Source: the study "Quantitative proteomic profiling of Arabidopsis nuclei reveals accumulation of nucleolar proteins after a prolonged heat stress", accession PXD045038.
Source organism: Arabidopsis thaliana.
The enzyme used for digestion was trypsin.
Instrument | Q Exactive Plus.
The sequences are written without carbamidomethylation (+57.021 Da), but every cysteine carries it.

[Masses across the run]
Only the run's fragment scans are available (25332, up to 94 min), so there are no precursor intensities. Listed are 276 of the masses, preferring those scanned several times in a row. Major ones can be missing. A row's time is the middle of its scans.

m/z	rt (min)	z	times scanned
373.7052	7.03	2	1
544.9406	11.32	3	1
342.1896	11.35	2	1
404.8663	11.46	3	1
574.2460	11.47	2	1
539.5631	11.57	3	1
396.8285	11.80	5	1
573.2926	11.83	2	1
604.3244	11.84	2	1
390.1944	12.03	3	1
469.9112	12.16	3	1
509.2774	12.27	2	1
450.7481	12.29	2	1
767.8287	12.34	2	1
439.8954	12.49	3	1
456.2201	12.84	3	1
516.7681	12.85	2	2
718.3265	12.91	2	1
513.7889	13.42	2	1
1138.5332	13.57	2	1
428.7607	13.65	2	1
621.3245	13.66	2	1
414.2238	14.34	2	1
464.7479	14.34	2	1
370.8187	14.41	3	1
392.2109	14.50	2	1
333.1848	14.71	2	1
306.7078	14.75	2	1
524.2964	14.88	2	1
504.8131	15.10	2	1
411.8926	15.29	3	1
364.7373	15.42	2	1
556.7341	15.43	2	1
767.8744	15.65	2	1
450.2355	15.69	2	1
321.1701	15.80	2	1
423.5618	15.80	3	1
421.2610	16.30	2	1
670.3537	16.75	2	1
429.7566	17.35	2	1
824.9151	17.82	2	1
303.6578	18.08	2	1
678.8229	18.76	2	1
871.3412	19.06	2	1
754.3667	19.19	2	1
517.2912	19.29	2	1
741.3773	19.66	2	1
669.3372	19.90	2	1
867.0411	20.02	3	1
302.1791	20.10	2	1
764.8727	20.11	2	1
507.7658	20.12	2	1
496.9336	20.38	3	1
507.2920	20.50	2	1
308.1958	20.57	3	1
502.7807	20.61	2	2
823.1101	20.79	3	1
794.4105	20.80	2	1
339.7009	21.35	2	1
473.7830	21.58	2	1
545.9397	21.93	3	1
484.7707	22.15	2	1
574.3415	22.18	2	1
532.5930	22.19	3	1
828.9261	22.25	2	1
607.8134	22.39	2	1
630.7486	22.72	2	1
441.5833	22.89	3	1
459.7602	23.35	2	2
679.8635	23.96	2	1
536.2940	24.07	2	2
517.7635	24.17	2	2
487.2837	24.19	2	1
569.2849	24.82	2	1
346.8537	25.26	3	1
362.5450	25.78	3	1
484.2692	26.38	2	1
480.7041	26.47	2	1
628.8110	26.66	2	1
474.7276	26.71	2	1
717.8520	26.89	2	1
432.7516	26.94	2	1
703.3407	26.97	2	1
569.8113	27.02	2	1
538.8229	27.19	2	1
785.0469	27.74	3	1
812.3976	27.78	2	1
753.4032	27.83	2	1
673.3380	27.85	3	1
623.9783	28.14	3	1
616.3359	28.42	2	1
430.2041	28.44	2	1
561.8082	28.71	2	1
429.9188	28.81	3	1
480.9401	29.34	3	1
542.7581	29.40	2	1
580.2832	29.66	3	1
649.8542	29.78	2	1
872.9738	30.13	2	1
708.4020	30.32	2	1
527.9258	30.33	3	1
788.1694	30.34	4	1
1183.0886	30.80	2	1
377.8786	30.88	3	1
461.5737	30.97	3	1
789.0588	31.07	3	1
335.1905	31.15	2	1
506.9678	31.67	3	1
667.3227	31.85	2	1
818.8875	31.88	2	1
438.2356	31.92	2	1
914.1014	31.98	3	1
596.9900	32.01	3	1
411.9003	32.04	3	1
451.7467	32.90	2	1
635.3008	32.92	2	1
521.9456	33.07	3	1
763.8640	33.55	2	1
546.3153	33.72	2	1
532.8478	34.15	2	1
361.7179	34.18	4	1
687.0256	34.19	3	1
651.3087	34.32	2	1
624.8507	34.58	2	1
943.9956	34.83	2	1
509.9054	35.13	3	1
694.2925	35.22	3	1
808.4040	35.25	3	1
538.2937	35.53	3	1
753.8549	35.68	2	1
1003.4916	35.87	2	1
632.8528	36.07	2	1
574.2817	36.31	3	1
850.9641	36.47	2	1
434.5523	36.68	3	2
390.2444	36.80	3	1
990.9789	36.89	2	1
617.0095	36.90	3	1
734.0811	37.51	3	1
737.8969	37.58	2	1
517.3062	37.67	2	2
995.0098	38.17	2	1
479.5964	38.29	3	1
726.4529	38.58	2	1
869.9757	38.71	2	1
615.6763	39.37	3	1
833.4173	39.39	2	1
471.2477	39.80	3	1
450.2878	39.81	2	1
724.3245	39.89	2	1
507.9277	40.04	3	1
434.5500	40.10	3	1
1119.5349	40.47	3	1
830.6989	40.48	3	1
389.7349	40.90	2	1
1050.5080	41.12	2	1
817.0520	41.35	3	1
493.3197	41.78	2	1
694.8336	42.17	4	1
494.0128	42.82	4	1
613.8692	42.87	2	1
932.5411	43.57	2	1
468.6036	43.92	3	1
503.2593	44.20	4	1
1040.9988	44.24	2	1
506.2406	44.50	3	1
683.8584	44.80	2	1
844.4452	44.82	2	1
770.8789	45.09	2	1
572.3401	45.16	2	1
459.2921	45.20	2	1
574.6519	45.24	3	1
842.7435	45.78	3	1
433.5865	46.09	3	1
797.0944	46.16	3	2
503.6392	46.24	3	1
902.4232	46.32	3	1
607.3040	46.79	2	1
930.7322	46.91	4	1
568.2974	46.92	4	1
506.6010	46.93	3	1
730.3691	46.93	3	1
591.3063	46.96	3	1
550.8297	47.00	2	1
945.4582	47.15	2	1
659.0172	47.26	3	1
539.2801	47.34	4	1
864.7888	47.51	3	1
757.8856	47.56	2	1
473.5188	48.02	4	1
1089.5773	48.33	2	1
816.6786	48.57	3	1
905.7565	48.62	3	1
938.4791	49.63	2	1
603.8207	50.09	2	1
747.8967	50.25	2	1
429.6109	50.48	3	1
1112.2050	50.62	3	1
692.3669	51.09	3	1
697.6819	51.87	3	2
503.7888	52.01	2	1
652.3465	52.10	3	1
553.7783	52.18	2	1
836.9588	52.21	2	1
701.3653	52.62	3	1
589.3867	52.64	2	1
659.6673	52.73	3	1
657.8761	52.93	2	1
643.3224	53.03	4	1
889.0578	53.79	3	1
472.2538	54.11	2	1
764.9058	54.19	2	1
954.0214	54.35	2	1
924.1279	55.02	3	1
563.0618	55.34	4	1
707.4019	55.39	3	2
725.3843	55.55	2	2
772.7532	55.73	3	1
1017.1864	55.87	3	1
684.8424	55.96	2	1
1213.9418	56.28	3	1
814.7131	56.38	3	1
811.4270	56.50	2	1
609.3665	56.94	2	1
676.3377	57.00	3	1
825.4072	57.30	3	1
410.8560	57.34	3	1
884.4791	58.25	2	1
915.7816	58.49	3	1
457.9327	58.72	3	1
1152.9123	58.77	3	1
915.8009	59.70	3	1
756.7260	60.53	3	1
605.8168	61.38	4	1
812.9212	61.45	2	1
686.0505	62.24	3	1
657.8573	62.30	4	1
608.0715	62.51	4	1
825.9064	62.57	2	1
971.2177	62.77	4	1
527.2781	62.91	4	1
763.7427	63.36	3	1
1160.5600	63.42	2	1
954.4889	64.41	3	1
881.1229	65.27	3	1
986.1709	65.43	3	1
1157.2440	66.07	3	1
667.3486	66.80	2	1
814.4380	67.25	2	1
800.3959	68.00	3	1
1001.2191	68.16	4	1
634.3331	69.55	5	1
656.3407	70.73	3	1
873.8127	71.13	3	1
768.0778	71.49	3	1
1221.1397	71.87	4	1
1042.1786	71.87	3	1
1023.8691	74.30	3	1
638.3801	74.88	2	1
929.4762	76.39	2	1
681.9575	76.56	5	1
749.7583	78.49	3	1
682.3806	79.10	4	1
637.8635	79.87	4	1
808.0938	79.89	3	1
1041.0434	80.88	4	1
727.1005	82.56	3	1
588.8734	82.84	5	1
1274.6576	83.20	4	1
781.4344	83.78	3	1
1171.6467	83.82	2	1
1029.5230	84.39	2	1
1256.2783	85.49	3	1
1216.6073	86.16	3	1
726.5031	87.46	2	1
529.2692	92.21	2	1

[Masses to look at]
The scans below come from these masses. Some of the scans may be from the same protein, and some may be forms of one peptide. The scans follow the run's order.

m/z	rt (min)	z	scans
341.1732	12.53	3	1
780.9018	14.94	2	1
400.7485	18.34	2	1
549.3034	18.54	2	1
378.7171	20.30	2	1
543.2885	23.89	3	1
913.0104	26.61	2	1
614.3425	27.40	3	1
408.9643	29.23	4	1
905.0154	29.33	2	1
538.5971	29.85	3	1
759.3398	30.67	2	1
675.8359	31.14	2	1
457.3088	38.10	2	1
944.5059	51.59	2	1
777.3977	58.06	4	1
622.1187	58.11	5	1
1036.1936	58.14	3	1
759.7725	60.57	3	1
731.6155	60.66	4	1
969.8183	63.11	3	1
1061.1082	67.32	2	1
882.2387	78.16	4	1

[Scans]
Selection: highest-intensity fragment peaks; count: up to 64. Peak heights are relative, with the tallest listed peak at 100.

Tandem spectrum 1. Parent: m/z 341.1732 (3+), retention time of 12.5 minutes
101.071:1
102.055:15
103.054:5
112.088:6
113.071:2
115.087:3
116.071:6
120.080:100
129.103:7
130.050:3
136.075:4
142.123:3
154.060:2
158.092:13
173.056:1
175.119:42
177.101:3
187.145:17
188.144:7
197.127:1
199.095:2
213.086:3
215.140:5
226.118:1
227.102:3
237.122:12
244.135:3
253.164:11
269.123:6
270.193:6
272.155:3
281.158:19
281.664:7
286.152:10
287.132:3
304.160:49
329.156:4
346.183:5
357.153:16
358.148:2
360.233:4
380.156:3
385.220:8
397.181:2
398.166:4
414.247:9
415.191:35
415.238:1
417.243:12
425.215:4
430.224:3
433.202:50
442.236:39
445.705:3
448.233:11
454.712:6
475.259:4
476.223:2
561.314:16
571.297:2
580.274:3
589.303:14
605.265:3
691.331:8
Shortlist:
1. IRDGFEER (99%)
Source protein: Small ribosomal subunit protein uS5c (rps5, P93014)
Ion assignments: 175.12: y(1), 304.16: y(2), 433.20: y(3), 580.27: y(4), 454.71: y(7)++, 270.19: b(2), 385.22: b(3), 442.24: b(4), 589.30: b(5), 158.09: y(1)-NH3, 286.15: y(2)-H2O, 287.13: y(2)-NH3, 415.19: y(3)-H2O, 445.71: y(7)-H2O++, 253.16: b(2)-NH3, 425.22: b(4)-NH3, 571.30: b(5)-H2O, 414.25: a(4), 561.31: a(5), 173.06: internal-DG, 329.16: internal-RDG, 476.22: internal-RDGF, 102.06: Imm-E, 112.09: Imm-R-NH3, 120.08: Imm-F

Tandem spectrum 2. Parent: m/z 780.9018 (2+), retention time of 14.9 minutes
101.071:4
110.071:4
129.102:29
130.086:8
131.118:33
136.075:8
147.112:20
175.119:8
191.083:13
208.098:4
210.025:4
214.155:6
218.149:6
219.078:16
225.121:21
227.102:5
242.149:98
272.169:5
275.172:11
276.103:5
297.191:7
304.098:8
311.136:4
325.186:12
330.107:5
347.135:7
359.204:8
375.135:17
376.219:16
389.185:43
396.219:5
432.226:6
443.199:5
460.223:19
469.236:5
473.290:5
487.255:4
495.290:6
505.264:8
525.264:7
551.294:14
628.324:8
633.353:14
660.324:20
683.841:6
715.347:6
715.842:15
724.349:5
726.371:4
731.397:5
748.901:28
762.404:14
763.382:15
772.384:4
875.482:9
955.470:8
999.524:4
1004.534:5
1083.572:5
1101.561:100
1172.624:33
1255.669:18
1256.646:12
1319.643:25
Shortlist:
1. LQM[+15.9949]APELEKETGAK (99%)
Source protein: Formate dehydrogenase, chloroplastic/mitochondrial (FDH1, Q9S7E4)
Ion assignments: 147.11: y(1), 218.15: y(2), 275.17: y(3), 376.22: y(4), 505.26: y(5), 633.35: y(6), 762.40: y(7), 875.48: y(8), 1004.53: y(9), 1101.56: y(10), 551.29: y(10)++, 1172.62: y(11), 1319.64: y(12), 660.32: y(12)++, 724.35: y(13)++, 242.15: b(2), 389.19: b(3), 460.22: b(4), 129.10: y(1)-H2O, 130.09: y(1)-NH3, 487.26: y(5)-H2O, 1083.57: y(10)-H2O, 715.35: y(13)-H2O++, 715.84: y(13)-NH3++, 225.12: b(2)-NH3, 325.19: b(3)-CH4SO, 443.20: b(4)-NH3, 214.16: a(2), 432.23: a(4), 748.90: parent-CH4SO++, 772.38: parent-NH3++, 191.08: internal-M[+15.9949]A-CO, 219.08: internal-M[+15.9949]A, 227.10: internal-PE, 276.10: internal-QM[+15.9949], 726.37: internal-PELEKE, 101.07: Imm-Q

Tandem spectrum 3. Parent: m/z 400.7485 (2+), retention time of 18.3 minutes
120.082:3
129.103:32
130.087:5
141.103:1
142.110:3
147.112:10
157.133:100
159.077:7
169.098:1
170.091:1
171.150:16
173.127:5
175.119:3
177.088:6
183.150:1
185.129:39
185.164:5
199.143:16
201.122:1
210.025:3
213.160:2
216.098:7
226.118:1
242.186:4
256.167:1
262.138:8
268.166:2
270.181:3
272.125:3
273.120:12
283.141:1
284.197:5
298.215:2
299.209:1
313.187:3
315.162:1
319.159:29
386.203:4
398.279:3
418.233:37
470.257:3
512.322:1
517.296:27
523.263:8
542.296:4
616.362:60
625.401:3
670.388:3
Shortlist:
1. AIVVVGDK (99%)
Source protein: Small ribosomal subunit protein uS5c (rps5, P93014)
Ion assignments: 147.11: y(1), 262.14: y(2), 319.16: y(3), 418.23: y(4), 517.30: y(5), 616.36: y(6), 185.13: b(2), 284.20: b(3), 129.10: y(1)-H2O, 130.09: y(1)-NH3, 157.13: a(2), 171.15: internal-VV-CO, 185.16: internal-IV-CO, 199.14: internal-VV, 213.16: internal-IV, 256.17: internal-VVG, 272.13: internal-VGD

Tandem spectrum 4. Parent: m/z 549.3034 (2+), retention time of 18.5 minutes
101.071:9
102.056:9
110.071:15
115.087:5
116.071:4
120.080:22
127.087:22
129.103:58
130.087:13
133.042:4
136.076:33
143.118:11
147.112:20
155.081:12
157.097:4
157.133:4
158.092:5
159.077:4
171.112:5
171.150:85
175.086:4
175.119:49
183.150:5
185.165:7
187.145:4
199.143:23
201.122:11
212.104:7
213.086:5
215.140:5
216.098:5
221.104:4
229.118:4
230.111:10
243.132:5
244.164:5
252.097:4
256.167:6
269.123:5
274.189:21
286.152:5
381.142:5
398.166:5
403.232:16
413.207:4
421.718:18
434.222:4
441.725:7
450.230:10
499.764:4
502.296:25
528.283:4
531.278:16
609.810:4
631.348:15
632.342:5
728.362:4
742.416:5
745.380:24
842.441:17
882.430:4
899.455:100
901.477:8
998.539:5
Shortlist:
1. VVGPNEVEVR (99%)
Source protein: Glutathione reductase, cytosolic (At3g24170, P48641)
Ion assignments: 175.12: y(1), 274.19: y(2), 403.23: y(3), 502.30: y(4), 631.35: y(5), 745.38: y(6), 842.44: y(7), 421.72: y(7)++, 899.46: y(8), 450.23: y(8)++, 998.54: y(9), 499.76: y(9)++, 199.14: b(2), 256.17: b(3), 158.09: y(1)-NH3, 728.36: y(6)-NH3, 413.21: y(7)-NH3++, 882.43: y(8)-NH3, 441.73: y(8)-NH3++, 171.15: a(2), 127.09: internal-GP-CO, 129.10: internal-VG-CO, 155.08: internal-GP, 157.10: internal-VG, 201.12: internal-EV-CO, 212.10: internal-PN, 229.12: internal-EV, 269.12: internal-GPN, 398.17: internal-GPNE, 102.06: Imm-E

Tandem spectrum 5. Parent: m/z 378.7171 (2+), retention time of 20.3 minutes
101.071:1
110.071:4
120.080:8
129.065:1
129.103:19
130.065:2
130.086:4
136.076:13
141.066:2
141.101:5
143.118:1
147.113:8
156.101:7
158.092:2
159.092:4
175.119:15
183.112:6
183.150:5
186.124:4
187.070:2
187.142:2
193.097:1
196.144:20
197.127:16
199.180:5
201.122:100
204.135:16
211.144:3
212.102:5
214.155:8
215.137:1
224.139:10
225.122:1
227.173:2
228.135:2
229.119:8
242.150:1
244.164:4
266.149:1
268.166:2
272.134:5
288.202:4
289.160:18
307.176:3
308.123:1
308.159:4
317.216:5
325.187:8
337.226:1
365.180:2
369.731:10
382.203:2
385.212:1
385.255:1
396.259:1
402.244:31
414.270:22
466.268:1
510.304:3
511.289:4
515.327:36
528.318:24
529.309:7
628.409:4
Shortlist:
1. DINPLGK (98%)
Source protein: Glutathione S-transferase T1 (GSTT1, Q9ZRT5)
Ion assignments: 147.11: y(1), 204.14: y(2), 317.22: y(3), 414.27: y(4), 528.32: y(5), 229.12: b(2), 129.10: y(1)-H2O, 130.09: y(1)-NH3, 186.12: y(2)-H2O, 396.26: y(4)-H2O, 511.29: y(5)-NH3, 201.12: a(2), 268.17: internal-PLG, 325.19: internal-INP

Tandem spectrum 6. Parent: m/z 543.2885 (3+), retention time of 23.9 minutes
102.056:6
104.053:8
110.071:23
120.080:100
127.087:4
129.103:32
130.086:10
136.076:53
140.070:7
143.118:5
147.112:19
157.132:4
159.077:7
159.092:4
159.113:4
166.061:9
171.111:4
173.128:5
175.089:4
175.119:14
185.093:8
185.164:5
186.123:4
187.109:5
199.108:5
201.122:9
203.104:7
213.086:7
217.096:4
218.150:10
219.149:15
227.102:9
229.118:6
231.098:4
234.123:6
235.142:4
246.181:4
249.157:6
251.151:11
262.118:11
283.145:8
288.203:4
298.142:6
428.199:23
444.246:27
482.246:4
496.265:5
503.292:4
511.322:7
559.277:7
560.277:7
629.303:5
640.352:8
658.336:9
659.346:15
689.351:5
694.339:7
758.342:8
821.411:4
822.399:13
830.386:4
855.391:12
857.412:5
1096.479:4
Shortlist:
1. IHSVLDWHHTNLR (90%)
Source protein: Glutathione S-transferase T1 (GSTT1, Q9ZRT5) (or a close relative)
Ion assignments: 175.12: y(1), 288.20: y(2), 503.29: y(4), 640.35: y(5), 482.25: y(7)++, 689.35: y(11)++, 251.15: b(2), 110.07: Imm-H, 159.09: Imm-W

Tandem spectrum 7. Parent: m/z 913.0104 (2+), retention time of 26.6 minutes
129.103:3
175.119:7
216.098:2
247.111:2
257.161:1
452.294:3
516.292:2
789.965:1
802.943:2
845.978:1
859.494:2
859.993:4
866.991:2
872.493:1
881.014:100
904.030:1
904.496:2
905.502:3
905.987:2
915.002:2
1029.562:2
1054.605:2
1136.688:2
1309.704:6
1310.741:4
Shortlist:
1. VM[+15.9949]LRPASPGTGVIAGGAVR (60%)
Source protein: Small ribosomal subunit protein uS5c (rps5, P93014), if the peptide is right
Ion assignments: 175.12: y(1), 1054.61: y(12), 1309.70: y(15), 789.97: y(17)++, 247.11: b(2), 516.29: b(4), 257.16: y(2)-NH3, 881.01: parent-CH4SO++, 904.50: parent-NH3++

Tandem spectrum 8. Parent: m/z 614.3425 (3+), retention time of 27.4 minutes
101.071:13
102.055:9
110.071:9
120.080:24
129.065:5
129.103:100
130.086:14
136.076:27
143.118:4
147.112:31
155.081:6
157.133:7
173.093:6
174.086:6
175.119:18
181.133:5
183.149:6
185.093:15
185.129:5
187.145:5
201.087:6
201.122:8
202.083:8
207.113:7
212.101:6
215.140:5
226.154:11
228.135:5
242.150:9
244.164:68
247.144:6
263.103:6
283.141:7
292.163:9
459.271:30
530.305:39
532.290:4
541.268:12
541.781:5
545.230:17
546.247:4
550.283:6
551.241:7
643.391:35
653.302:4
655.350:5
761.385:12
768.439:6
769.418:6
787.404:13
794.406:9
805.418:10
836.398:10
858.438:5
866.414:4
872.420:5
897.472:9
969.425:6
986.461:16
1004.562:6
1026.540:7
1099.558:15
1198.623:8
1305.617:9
Shortlist:
1. VM[+31.9898]LRPASPGTGVIAGGAVR (40%)
Source protein: Small ribosomal subunit protein uS5c (rps5, P93014), if the peptide is right
Ion assignments: 175.12: y(1), 459.27: y(5), 530.31: y(6), 643.39: y(7), 263.10: b(2), 532.29: b(4), 787.40: b(7), 1099.56: b(11), 550.28: b(11)++, 1198.62: b(12), 228.14: internal-GAV, 242.15: internal-IAG

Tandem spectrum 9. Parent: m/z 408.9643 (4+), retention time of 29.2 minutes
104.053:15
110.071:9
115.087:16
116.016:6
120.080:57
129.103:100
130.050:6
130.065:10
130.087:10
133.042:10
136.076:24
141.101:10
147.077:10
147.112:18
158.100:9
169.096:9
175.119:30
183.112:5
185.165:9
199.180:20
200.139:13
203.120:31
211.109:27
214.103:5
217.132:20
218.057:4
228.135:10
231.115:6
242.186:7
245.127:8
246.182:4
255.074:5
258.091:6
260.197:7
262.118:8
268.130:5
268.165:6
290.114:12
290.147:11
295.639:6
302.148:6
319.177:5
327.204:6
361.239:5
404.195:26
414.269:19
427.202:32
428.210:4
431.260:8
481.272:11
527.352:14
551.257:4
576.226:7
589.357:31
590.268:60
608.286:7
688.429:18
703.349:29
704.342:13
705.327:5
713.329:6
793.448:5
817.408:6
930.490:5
Shortlist:
1. LKPFGCNLLYHDR (99%)
Source protein: Formate dehydrogenase, chloroplastic/mitochondrial (FDH1, Q9S7E4)
Ion assignments: 175.12: y(1), 290.15: y(2), 427.20: y(3), 214.10: y(3)++, 590.27: y(4), 295.64: y(4)++, 242.19: b(2), 817.41: b(7), 930.49: b(8), 302.15: internal-PFG, 576.23: internal-PFGCN, 110.07: Imm-H, 120.08: Imm-F, 133.04: Imm-C(cam), 136.08: Imm-Y

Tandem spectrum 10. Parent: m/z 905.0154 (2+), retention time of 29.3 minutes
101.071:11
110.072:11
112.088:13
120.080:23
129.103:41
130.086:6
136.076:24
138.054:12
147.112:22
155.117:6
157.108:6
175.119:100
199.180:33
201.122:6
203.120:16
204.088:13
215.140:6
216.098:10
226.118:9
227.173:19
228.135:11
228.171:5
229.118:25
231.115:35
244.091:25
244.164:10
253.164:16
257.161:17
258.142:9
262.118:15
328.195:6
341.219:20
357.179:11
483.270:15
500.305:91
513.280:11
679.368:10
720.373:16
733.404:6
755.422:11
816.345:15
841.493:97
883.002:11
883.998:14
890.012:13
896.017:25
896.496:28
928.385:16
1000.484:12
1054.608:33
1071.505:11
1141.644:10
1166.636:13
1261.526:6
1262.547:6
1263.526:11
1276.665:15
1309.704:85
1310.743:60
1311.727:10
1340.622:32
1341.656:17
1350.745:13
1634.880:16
Shortlist:
1. VMLRPASPGTGVIAGGAVR (90%)
Source protein: Small ribosomal subunit protein uS5c (rps5, P93014)
Ion assignments: 175.12: y(1), 1054.61: y(12), 1141.64: y(13), 1309.70: y(15), 733.40: y(16)++, 231.12: b(2), 500.31: b(4), 755.42: b(7), 1166.64: b(12), 1350.75: b(14), 1634.88: b(18), 157.11: y(1)-H2O, 257.16: y(2)-NH3, 328.20: y(3)-NH3, 513.28: y(6)-NH3, 483.27: b(4)-NH3, 203.12: a(2), 896.02: parent-H2O++, 896.50: parent-NH3++, 216.10: internal-GTG, 228.14: internal-GAV, 258.14: internal-TGV, 341.22: internal-GVIA, 112.09: Imm-R-NH3

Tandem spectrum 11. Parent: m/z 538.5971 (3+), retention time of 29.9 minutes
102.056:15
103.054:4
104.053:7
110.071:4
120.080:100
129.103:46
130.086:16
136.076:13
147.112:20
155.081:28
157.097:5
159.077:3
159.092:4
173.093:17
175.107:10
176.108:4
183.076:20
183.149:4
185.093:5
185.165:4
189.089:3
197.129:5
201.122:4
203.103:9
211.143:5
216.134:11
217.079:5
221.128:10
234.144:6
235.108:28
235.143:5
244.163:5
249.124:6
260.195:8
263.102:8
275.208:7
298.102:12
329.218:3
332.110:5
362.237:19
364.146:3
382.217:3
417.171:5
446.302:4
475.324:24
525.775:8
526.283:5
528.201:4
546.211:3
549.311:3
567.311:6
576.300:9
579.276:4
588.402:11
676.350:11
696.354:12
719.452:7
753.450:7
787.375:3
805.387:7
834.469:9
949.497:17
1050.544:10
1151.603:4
Shortlist:
1. EADFTTDDMILSKK (99%)
Source protein: Chloroplast stem-loop binding protein of 41 kDa b, chloroplastic (CSP41B, Q9SA52)
Ion assignments: 147.11: y(1), 275.21: y(2), 362.24: y(3), 475.32: y(4), 588.40: y(5), 719.45: y(6), 834.47: y(7), 949.50: y(8), 1050.54: y(9), 525.78: y(9)++, 1151.60: y(10), 576.30: y(10)++, 129.10: y(1)-H2O, 130.09: y(1)-NH3, 183.08: b(2)-H2O, 298.10: b(3)-H2O, 546.21: b(5)-H2O, 102.06: a(1), 173.09: a(2), 175.11: internal-TT-CO, 185.09: internal-TT-H2O, 201.12: internal-LS, 203.10: internal-TT, 216.13: internal-SK, 217.08: internal-TD, 221.13: internal-FT-CO, 235.11: internal-DF-CO, 249.12: internal-FT, 263.10: internal-DF, 329.22: internal-LSK, 332.11: internal-TDD, 364.15: internal-DFT, 104.05: Imm-M, 120.08: Imm-F

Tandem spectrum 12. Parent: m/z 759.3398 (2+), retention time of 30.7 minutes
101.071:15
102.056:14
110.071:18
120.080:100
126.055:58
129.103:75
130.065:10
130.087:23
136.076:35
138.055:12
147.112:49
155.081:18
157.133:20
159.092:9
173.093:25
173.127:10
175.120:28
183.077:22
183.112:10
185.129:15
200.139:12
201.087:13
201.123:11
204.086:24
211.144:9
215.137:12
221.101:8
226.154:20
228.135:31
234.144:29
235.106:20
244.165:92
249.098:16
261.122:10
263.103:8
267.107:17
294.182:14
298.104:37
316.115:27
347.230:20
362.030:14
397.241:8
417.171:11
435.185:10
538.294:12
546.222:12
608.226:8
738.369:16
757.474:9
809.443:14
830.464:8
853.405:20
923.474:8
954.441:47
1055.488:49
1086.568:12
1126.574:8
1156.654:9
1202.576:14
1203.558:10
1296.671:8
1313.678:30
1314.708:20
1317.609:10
Compared with scan 11, this peptide measures about 96.10 Da lighter. Shared peaks include scan 11's y(1). Moved by the same mass: that scan's y(7) to 738.37 (y(6) here), y(8) to 853.41 (y(7) here), y(9) to 954.44 (y(8) here), y(10) to 1055.49 (y(9) here).
Shortlist:
1. EADFTTDDM[+31.9898]ILSK (85%)
Source protein: Chloroplast stem-loop binding protein of 41 kDa b, chloroplastic (CSP41B, Q9SA52)
Ion assignments: 147.11: y(1), 234.14: y(2), 347.23: y(3), 738.37: y(6), 853.41: y(7), 954.44: y(8), 1055.49: y(9), 1202.58: y(10), 1317.61: y(11), 201.09: b(2), 316.12: b(3), 129.10: y(1)-H2O, 130.09: y(1)-NH3, 183.08: b(2)-H2O, 298.10: b(3)-H2O, 546.22: b(5)-H2O, 102.06: a(1), 173.09: a(2), 435.19: internal-ADFT, 120.08: Imm-F

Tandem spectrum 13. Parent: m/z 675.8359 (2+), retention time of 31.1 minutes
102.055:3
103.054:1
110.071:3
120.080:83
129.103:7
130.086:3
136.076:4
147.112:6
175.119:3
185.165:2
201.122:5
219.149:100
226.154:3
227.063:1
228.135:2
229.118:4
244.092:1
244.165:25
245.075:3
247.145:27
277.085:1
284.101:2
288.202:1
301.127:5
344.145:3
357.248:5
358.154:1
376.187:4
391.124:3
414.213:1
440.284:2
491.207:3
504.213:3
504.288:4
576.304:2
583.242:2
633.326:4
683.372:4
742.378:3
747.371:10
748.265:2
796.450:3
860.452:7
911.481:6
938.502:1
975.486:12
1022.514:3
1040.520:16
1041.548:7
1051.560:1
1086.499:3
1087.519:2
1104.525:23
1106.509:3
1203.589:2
Shortlist:
1. FVEDLNEM[+15.9949]LPK (99%)
Source protein: Formate dehydrogenase, chloroplastic/mitochondrial (FDH1, Q9S7E4)
Ion assignments: 147.11: y(1), 244.17: y(2), 357.25: y(3), 504.29: y(4), 633.33: y(5), 747.37: y(6), 860.45: y(7), 975.49: y(8), 1104.53: y(9), 1203.59: y(10), 247.15: b(2), 376.19: b(3), 491.21: b(4), 129.10: y(1)-H2O, 130.09: y(1)-NH3, 226.15: y(2)-H2O, 440.28: y(4)-CH4SO, 683.37: y(6)-CH4SO, 796.45: y(7)-CH4SO, 911.48: y(8)-CH4SO, 1040.52: y(9)-CH4SO, 1086.50: y(9)-H2O, 219.15: a(2), 201.12: internal-VE-CO, 228.14: internal-LN, 229.12: internal-VE, 244.09: internal-NE, 245.08: internal-ED, 277.09: internal-EM[+15.9949], 344.15: internal-VED, 504.21: internal-LNEM[+15.9949], 102.06: Imm-E, 120.08: Imm-F

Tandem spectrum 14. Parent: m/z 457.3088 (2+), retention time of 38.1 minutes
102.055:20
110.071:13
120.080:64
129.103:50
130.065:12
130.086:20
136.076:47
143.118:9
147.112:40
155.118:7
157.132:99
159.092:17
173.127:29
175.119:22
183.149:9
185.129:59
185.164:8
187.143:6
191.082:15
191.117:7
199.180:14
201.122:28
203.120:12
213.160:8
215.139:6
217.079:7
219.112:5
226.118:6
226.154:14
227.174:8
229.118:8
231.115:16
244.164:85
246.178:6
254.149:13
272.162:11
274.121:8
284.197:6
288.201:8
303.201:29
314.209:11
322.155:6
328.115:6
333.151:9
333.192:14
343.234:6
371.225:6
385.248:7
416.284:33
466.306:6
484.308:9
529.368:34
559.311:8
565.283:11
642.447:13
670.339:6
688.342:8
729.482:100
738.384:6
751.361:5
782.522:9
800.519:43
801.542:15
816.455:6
Shortlist:
1. LASIILGVK (99%)
Source protein: Galactokinase (GAL1, Q9SEE5)
Ion assignments: 147.11: y(1), 246.18: y(2), 303.20: y(3), 416.28: y(4), 529.37: y(5), 642.45: y(6), 729.48: y(7), 800.52: y(8), 185.13: b(2), 272.16: b(3), 129.10: y(1)-H2O, 130.09: y(1)-NH3, 254.15: b(3)-H2O, 157.13: a(2), 244.16: a(3), 173.13: internal-SI-CO, 199.18: internal-II-CO, 201.12: internal-SI, 227.17: internal-II, 284.20: internal-ILG

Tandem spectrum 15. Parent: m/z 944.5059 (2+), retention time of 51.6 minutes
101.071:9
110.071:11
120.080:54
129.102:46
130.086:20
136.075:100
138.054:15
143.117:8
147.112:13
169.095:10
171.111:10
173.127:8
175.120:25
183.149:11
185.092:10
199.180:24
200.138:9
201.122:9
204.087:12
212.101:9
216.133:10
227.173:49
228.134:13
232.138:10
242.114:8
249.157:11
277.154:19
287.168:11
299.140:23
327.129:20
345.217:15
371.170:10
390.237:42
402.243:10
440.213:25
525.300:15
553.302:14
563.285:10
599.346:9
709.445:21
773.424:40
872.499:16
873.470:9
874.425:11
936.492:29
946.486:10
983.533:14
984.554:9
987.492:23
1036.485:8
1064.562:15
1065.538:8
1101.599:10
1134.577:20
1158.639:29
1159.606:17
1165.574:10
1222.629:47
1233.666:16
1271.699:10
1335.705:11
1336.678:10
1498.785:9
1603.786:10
Shortlist:
1. LLYYLGTQYPIM[+15.9949]GALR (99%)
Source protein: Adenylate kinase 5, chloroplastic (At5g35170, Q8VYL1)
Ion assignments: 175.12: y(1), 773.42: y(7), 936.49: y(8), 1064.56: y(9), 1222.63: y(11), 1335.71: y(12), 1498.79: y(13), 227.17: b(2), 390.24: b(3), 553.30: b(4), 872.50: y(8)-CH4SO, 1101.60: y(10)-CH4SO, 199.18: a(2), 101.07: Imm-Q, 136.08: Imm-Y

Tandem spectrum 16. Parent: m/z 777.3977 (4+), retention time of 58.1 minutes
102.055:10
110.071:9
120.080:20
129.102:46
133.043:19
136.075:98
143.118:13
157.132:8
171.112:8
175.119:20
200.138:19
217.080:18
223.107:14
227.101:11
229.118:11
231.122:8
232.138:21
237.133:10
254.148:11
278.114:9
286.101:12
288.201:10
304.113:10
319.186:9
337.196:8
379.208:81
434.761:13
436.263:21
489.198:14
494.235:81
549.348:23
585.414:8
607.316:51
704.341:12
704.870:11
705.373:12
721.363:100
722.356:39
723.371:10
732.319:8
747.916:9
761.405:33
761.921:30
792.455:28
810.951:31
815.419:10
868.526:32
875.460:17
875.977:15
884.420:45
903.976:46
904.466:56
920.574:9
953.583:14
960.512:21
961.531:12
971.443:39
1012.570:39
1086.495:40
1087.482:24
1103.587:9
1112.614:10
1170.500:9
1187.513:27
Shortlist:
1. AKHVLGWKPEFDLVEGLTDSYNLDFGR (99%)
Source protein: Chloroplast stem-loop binding protein of 41 kDa b, chloroplastic (CSP41B, Q9SA52)
Ion assignments: 175.12: y(1), 232.14: y(2), 379.21: y(3), 494.24: y(4), 607.32: y(5), 721.36: y(6), 884.42: y(7), 971.44: y(8), 1086.50: y(9), 1187.51: y(10), 200.14: b(2), 337.20: b(3), 436.26: b(4), 549.35: b(5), 792.46: b(7), 704.87: b(12)++, 761.41: b(13)++, 810.95: b(14)++, 875.46: b(15)++, 903.98: b(16)++, 960.51: b(17)++, 704.34: y(6)-NH3, 1170.50: y(10)-NH3, 319.19: b(3)-H2O, 143.12: internal-LG-CO, 171.11: internal-LG, 217.08: internal-TD, 227.10: internal-PE, 229.12: internal-DL, 237.13: internal-HV, 278.11: internal-YN, 286.10: internal-TDS-H2O, 304.11: internal-TDS, 489.20: internal-PEFD, 102.06: Imm-E, 110.07: Imm-H, 120.08: Imm-F, 136.08: Imm-Y, 705.37: b(12)++ M+1

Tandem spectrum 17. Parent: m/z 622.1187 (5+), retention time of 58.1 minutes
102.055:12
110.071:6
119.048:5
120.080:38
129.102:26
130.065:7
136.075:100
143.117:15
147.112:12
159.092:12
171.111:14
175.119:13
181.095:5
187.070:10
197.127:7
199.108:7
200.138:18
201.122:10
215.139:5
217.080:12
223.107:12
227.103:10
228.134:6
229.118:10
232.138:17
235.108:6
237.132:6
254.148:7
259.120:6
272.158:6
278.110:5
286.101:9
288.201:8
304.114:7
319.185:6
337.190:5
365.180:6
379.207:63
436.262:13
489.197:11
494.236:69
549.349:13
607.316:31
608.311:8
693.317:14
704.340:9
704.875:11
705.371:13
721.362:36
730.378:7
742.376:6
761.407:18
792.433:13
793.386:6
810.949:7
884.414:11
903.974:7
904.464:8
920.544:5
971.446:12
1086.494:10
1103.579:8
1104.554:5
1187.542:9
Same neutral mass as scan 16, in a different charge state and at about the same time. The peaks in common include scan 16's y(2), y(3), y(4), y(5), y(6), y(7), y(8) and y(9).
Shortlist:
1. AKHVLGWKPEFDLVEGLTDSYNLDFGR (99%)
Source protein: Chloroplast stem-loop binding protein of 41 kDa b, chloroplastic (CSP41B, Q9SA52)
Ion assignments: 175.12: y(1), 232.14: y(2), 379.21: y(3), 494.24: y(4), 607.32: y(5), 721.36: y(6), 884.41: y(7), 971.45: y(8), 1086.49: y(9), 1187.54: y(10), 793.39: y(14)++, 200.14: b(2), 436.26: b(4), 549.35: b(5), 920.54: b(8), 704.88: b(12)++, 761.41: b(13)++, 810.95: b(14)++, 903.97: b(16)++, 704.34: y(6)-NH3, 319.19: b(3)-H2O, 1103.58: b(20)-NH3++, 143.12: internal-LG-CO, 171.11: internal-LG, 187.07: internal-EG, 197.13: internal-LT-H2O, 199.11: internal-PE-CO, 201.12: internal-DL-CO, 215.14: internal-LT, 217.08: internal-TD, 227.10: internal-PE, 228.13: internal-NL, 229.12: internal-DL, 237.13: internal-HV, 254.15: internal-GLT-H2O, 272.16: internal-GLT, 278.11: internal-YN, 286.10: internal-TDS-H2O, 304.11: internal-TDS, 489.20: internal-PEFD, 102.06: Imm-E, 110.07: Imm-H, 120.08: Imm-F, 136.08: Imm-Y, 159.09: Imm-W, 705.37: b(12)++ M+1

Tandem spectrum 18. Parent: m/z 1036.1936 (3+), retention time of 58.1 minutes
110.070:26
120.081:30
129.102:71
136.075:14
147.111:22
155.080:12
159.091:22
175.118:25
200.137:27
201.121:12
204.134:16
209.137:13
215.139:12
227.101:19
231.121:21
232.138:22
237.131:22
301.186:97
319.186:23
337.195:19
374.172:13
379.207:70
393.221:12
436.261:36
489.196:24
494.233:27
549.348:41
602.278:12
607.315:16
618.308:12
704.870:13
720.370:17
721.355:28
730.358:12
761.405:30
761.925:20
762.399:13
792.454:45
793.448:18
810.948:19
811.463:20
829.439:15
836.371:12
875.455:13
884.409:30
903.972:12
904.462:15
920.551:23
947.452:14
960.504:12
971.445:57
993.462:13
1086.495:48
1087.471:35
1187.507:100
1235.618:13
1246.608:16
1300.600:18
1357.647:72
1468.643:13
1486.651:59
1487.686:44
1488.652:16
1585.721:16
Same neutral mass as scan 17, at another charge and at about the same time. Shared peaks include scan 17's y(2), y(3), y(4), y(5), y(6), y(7), y(8) and y(9).
Shortlist:
1. AKHVLGWKPEFDLVEGLTDSYNLDFGR (99%)
Source protein: Chloroplast stem-loop binding protein of 41 kDa b, chloroplastic (CSP41B, Q9SA52)
Ion assignments: 175.12: y(1), 232.14: y(2), 379.21: y(3), 494.23: y(4), 607.32: y(5), 721.36: y(6), 884.41: y(7), 971.45: y(8), 1086.50: y(9), 1187.51: y(10), 1300.60: y(11), 1357.65: y(12), 1486.65: y(13), 1585.72: y(14), 200.14: b(2), 337.20: b(3), 436.26: b(4), 549.35: b(5), 792.45: b(7), 920.55: b(8), 704.87: b(12)++, 761.41: b(13)++, 810.95: b(14)++, 875.46: b(15)++, 903.97: b(16)++, 960.50: b(17)++, 1468.64: y(13)-H2O, 319.19: b(3)-H2O, 209.14: internal-HV-CO, 215.14: internal-LT, 227.10: internal-PE, 237.13: internal-HV, 489.20: internal-PEFD, 602.28: internal-PEFDL, 110.07: Imm-H, 120.08: Imm-F, 136.08: Imm-Y, 159.09: Imm-W

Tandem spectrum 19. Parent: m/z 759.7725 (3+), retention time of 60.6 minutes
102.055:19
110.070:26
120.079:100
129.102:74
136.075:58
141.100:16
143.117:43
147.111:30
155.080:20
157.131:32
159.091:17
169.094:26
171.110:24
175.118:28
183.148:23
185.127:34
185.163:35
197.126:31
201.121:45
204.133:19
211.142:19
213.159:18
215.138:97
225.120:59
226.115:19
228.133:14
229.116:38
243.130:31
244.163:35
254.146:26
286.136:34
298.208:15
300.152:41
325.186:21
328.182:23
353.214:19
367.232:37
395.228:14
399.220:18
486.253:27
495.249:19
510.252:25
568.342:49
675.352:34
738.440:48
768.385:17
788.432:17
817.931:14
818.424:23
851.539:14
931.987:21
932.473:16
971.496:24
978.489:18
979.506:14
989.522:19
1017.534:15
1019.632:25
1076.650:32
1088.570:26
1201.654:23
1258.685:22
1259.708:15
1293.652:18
Shortlist:
1. RGAAGYVLNSVLGPALGLPLNPK (99%)
Source protein: Glutathione S-transferase T1 (GSTT1, Q9ZRT5)
Ion assignments: 147.11: y(1), 244.16: y(2), 568.34: y(5), 738.44: y(7), 851.54: y(8), 1019.63: y(10), 1076.65: y(11), 675.35: b(7), 788.43: b(8), 989.52: b(10), 495.25: b(10)++, 1088.57: b(11), 1201.65: b(12), 1258.69: b(13), 129.10: y(1)-H2O, 971.50: b(10)-H2O, 486.25: b(10)-H2O++, 226.12: internal-GPA, 325.19: internal-PLN, 367.23: internal-VLGP, 136.08: Imm-Y

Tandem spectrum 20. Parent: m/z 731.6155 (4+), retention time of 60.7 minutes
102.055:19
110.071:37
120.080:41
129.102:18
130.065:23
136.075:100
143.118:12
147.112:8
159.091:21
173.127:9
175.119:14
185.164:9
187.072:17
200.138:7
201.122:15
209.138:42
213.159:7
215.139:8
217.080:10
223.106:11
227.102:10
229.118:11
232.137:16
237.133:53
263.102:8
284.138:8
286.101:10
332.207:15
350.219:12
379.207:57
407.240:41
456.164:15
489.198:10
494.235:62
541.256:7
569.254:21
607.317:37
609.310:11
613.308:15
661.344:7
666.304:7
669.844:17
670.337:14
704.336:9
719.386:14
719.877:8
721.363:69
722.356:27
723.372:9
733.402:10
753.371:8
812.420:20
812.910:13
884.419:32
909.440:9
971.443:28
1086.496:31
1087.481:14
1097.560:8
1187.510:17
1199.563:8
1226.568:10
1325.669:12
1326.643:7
Compared with scan 17, the neutral mass is about 183.12 Da lighter. The peaks in common include scan 17's y(2), y(3), y(4), y(5), y(6), y(7), y(8) and y(9). Moved by the same mass, divided by the ion's charge: scan 17's b(12)++ to 613.31 (b(10)++ here), b(13)++ to 669.84 (b(11)++ here), b(14)++ to 719.39 (b(12)++ here), b(16)++ to 812.42 (b(14)++ here).
Shortlist:
1. HVLGW[+15.9949]KPEFDLVEGLTDSYNLDFGR (75%)
Source protein: Chloroplast stem-loop binding protein of 41 kDa b, chloroplastic (CSP41B, Q9SA52), if the peptide is right
Ion assignments: 175.12: y(1), 232.14: y(2), 379.21: y(3), 494.24: y(4), 607.32: y(5), 721.36: y(6), 884.42: y(7), 971.44: y(8), 1086.50: y(9), 1187.51: y(10), 237.13: b(2), 350.22: b(3), 407.24: b(4), 609.31: b(5), 613.31: b(10)++, 669.84: b(11)++, 719.39: b(12)++, 812.42: b(14)++, 704.34: y(6)-NH3, 332.21: b(3)-H2O, 661.34: b(11)-NH3++, 209.14: a(2), 185.16: internal-VL-CO, 187.07: internal-EG, 201.12: internal-DL-CO, 213.16: internal-VL, 215.14: internal-LT, 217.08: internal-TD, 227.10: internal-PE, 229.12: internal-DL, 263.10: internal-FD, 489.20: internal-PEFD, 102.06: Imm-E, 110.07: Imm-H, 120.08: Imm-F, 136.08: Imm-Y, 159.09: Imm-W

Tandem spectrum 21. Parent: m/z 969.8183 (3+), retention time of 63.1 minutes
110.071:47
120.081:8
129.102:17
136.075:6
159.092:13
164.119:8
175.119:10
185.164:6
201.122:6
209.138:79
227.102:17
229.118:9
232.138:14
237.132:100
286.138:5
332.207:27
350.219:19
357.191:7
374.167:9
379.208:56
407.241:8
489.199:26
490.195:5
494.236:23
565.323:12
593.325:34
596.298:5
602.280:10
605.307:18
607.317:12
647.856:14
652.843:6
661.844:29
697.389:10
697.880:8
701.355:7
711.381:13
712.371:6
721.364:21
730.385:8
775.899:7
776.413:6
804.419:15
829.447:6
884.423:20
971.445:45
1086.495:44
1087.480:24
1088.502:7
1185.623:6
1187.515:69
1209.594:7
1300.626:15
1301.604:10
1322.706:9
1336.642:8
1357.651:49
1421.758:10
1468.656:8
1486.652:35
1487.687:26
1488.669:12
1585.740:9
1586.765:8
Compared with scan 17, the neutral mass is about 199.12 Da lighter. The peaks in common include scan 17's y(3), y(4), y(5), y(6), y(7), y(8), y(9) and y(10). Moved by the same mass, divided by the ion's charge: scan 17's b(4) to 237.13 (b(2) here), b(5) to 350.22 (b(3) here), b(12)++ to 605.31 (b(10)++ here), b(13)++ to 661.84 (b(11)++ here), b(14)++ to 711.38 (b(12)++ here).
Shortlist:
1. HVLGWKPEFDLVEGLTDSYNLDFGR (99%)
Source protein: Chloroplast stem-loop binding protein of 41 kDa b, chloroplastic (CSP41B, Q9SA52)
Ion assignments: 175.12: y(1), 232.14: y(2), 379.21: y(3), 494.24: y(4), 607.32: y(5), 721.36: y(6), 884.42: y(7), 971.45: y(8), 1086.50: y(9), 1187.52: y(10), 1300.63: y(11), 1357.65: y(12), 1486.65: y(13), 1585.74: y(14), 237.13: b(2), 350.22: b(3), 407.24: b(4), 593.33: b(5), 1209.59: b(10), 605.31: b(10)++, 1322.71: b(11), 661.84: b(11)++, 1421.76: b(12), 711.38: b(12)++, 775.90: b(13)++, 804.42: b(14)++, 1468.66: y(13)-H2O, 332.21: b(3)-H2O, 596.30: b(10)-H2O++, 652.84: b(11)-H2O++, 209.14: a(2), 565.32: a(5), 201.12: internal-DL-CO, 227.10: internal-PE, 229.12: internal-DL, 286.14: internal-VEG, 357.19: internal-LGW, 489.20: internal-PEFD, 602.28: internal-PEFDL, 701.36: internal-PEFDLV, 110.07: Imm-H, 120.08: Imm-F, 136.08: Imm-Y, 159.09: Imm-W

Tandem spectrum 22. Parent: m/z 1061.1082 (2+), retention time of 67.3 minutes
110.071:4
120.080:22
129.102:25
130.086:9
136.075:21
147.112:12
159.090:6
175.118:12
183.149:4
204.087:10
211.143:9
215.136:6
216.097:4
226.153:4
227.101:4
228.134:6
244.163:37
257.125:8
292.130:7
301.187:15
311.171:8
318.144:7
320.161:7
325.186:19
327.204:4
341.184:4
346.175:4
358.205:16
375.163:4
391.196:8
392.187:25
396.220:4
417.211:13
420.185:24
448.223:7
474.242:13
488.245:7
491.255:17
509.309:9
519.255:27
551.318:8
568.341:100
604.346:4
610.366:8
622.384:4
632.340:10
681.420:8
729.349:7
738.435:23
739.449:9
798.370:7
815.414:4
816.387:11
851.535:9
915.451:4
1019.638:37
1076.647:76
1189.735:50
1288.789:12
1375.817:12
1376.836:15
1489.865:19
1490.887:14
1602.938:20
Against scan 19, this peptide measures about 156.09 Da lighter. The peaks in common include that scan's y(1), y(2), y(5), y(7), y(8), y(10) and y(11). Shifted by that mass: that scan's b(7) to 519.26 (b(6) here), b(8) to 632.34 (b(7) here).
Shortlist:
1. GAAGYVLNSVLGPALGLPLNPK (99%)
Source protein: Glutathione S-transferase T1 (GSTT1, Q9ZRT5) (or a close relative)
Ion assignments: 147.11: y(1), 244.16: y(2), 358.21: y(3), 568.34: y(5), 681.42: y(6), 738.44: y(7), 851.54: y(8), 1019.64: y(10), 1076.65: y(11), 1189.74: y(12), 1288.79: y(13), 1375.82: y(14), 1489.87: y(15), 1602.94: y(16), 257.13: b(4), 420.19: b(5), 519.26: b(6), 632.34: b(7), 129.10: y(1)-H2O, 130.09: y(1)-NH3, 226.15: y(2)-H2O, 341.18: y(3)-NH3, 551.32: y(5)-NH3, 729.35: b(8)-NH3, 815.41: b(9)-H2O, 816.39: b(9)-NH3, 915.45: b(10)-NH3, 392.19: a(5), 491.26: a(6), 604.35: a(7), 183.15: internal-LP-CO, 211.14: internal-LP, 228.13: internal-LN, 292.13: internal-AGY, 320.16: internal-GYV, 325.19: internal-PLN, 391.20: internal-AGYV, 136.08: Imm-Y

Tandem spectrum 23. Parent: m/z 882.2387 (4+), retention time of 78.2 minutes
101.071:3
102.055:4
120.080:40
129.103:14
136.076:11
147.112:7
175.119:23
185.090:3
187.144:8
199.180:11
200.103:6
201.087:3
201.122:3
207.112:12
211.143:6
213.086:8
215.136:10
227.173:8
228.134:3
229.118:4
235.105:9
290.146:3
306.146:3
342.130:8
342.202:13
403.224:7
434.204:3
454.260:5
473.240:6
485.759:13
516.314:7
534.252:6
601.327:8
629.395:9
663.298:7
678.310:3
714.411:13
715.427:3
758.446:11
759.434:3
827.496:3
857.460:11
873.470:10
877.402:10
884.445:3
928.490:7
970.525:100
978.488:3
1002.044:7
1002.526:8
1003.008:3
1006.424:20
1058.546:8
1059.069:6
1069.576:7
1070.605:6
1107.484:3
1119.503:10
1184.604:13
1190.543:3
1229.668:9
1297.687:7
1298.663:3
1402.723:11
Shortlist:
1. SFAQAQSLDKLNVKPDIFILLDVPDEILIDR (99%)
Source protein: Adenylate kinase 5, chloroplastic (At5g35170, Q8VYL1)
Ion assignments: 175.12: y(1), 290.15: y(2), 403.22: y(3), 516.31: y(4), 629.40: y(5), 758.45: y(6), 873.47: y(7), 970.53: y(8), 485.76: y(8)++, 1069.58: y(9), 1184.60: y(10), 1297.69: y(11), 235.11: b(2), 306.15: b(3), 434.20: b(4), 1402.72: b(13), 928.49: b(17)++, 1002.04: b(18)++, 1058.55: b(10)-H2O, 207.11: a(2), 185.09: internal-PD-CO, 199.18: internal-IL-CO, 200.10: internal-AQ, 201.12: internal-SL, 213.09: internal-PD, 227.17: internal-IL, 228.13: internal-LN, 229.12: internal-LD, 342.13: internal-PDE, 342.20: internal-LLD, 473.24: internal-PDIF, 101.07: Imm-Q, 102.06: Imm-E, 120.08: Imm-F

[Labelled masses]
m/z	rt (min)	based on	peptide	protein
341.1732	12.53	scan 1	IRDGFEER	rps5
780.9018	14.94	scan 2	LQM[+15.9949]APELEKETGAK	FDH1
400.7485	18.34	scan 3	AIVVVGDK	rps5
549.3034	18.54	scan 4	VVGPNEVEVR	At3g24170
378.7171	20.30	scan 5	DINPLGK	GSTT1
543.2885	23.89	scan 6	IHSVLDWHHTNLR	GSTT1 (or a close relative)
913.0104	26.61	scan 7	VM[+15.9949]LRPASPGTGVIAGGAVR (uncertain)	rps5, if the peptide is right
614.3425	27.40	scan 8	VM[+31.9898]LRPASPGTGVIAGGAVR (only a guess)	rps5, if the peptide is right
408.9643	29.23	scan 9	LKPFGCNLLYHDR	FDH1
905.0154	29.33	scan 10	VMLRPASPGTGVIAGGAVR	rps5
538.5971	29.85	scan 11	EADFTTDDMILSKK	CSP41B
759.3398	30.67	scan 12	EADFTTDDM[+31.9898]ILSK	CSP41B
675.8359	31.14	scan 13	FVEDLNEM[+15.9949]LPK	FDH1
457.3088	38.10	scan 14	LASIILGVK	GAL1
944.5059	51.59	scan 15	LLYYLGTQYPIM[+15.9949]GALR	At5g35170
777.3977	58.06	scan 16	AKHVLGWKPEFDLVEGLTDSYNLDFGR	CSP41B
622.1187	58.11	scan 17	AKHVLGWKPEFDLVEGLTDSYNLDFGR	CSP41B
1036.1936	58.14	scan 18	AKHVLGWKPEFDLVEGLTDSYNLDFGR	CSP41B
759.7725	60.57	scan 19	RGAAGYVLNSVLGPALGLPLNPK	GSTT1
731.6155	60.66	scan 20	HVLGW[+15.9949]KPEFDLVEGLTDSYNLDFGR (uncertain)	CSP41B, if the peptide is right
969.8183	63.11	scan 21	HVLGWKPEFDLVEGLTDSYNLDFGR	CSP41B
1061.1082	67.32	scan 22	GAAGYVLNSVLGPALGLPLNPK	GSTT1 (or a close relative)
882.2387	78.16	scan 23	SFAQAQSLDKLNVKPDIFILLDVPDEILIDR	At5g35170

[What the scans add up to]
- Scans 1, 3 and 10: 3 peptides of Small ribosomal subunit protein uS5c (rps5, P93014). These scans cover residues 143-150, 171-178 and 231-249 of its 303 residues. Scans 7 and 8 may belong here too.
- Scans 2, 9 and 13: 3 peptides of Formate dehydrogenase, chloroplastic/mitochondrial (FDH1, Q9S7E4). These scans cover residues 216-253 of its 384 residues.
- Scans 5, 6, 19 and 22: 4 peptides of Glutathione S-transferase T1 (GSTT1, Q9ZRT5). These scans cover residues 48-54 and 97-132 of its 245 residues. 2 of the peptides could also come from a close relative.
- Scans 11, 12, 16, 17, 18 and 21: 4 peptides of Chloroplast stem-loop binding protein of 41 kDa b, chloroplastic (CSP41B, Q9SA52). These scans cover residues 329-355 and 361-374 of its 378 residues. Scan 20 may belong here too.
- Scans 15 and 23: 2 peptides of Adenylate kinase 5, chloroplastic (At5g35170, Q8VYL1). These scans cover residues 169-199 and 509-524 of its 588 residues.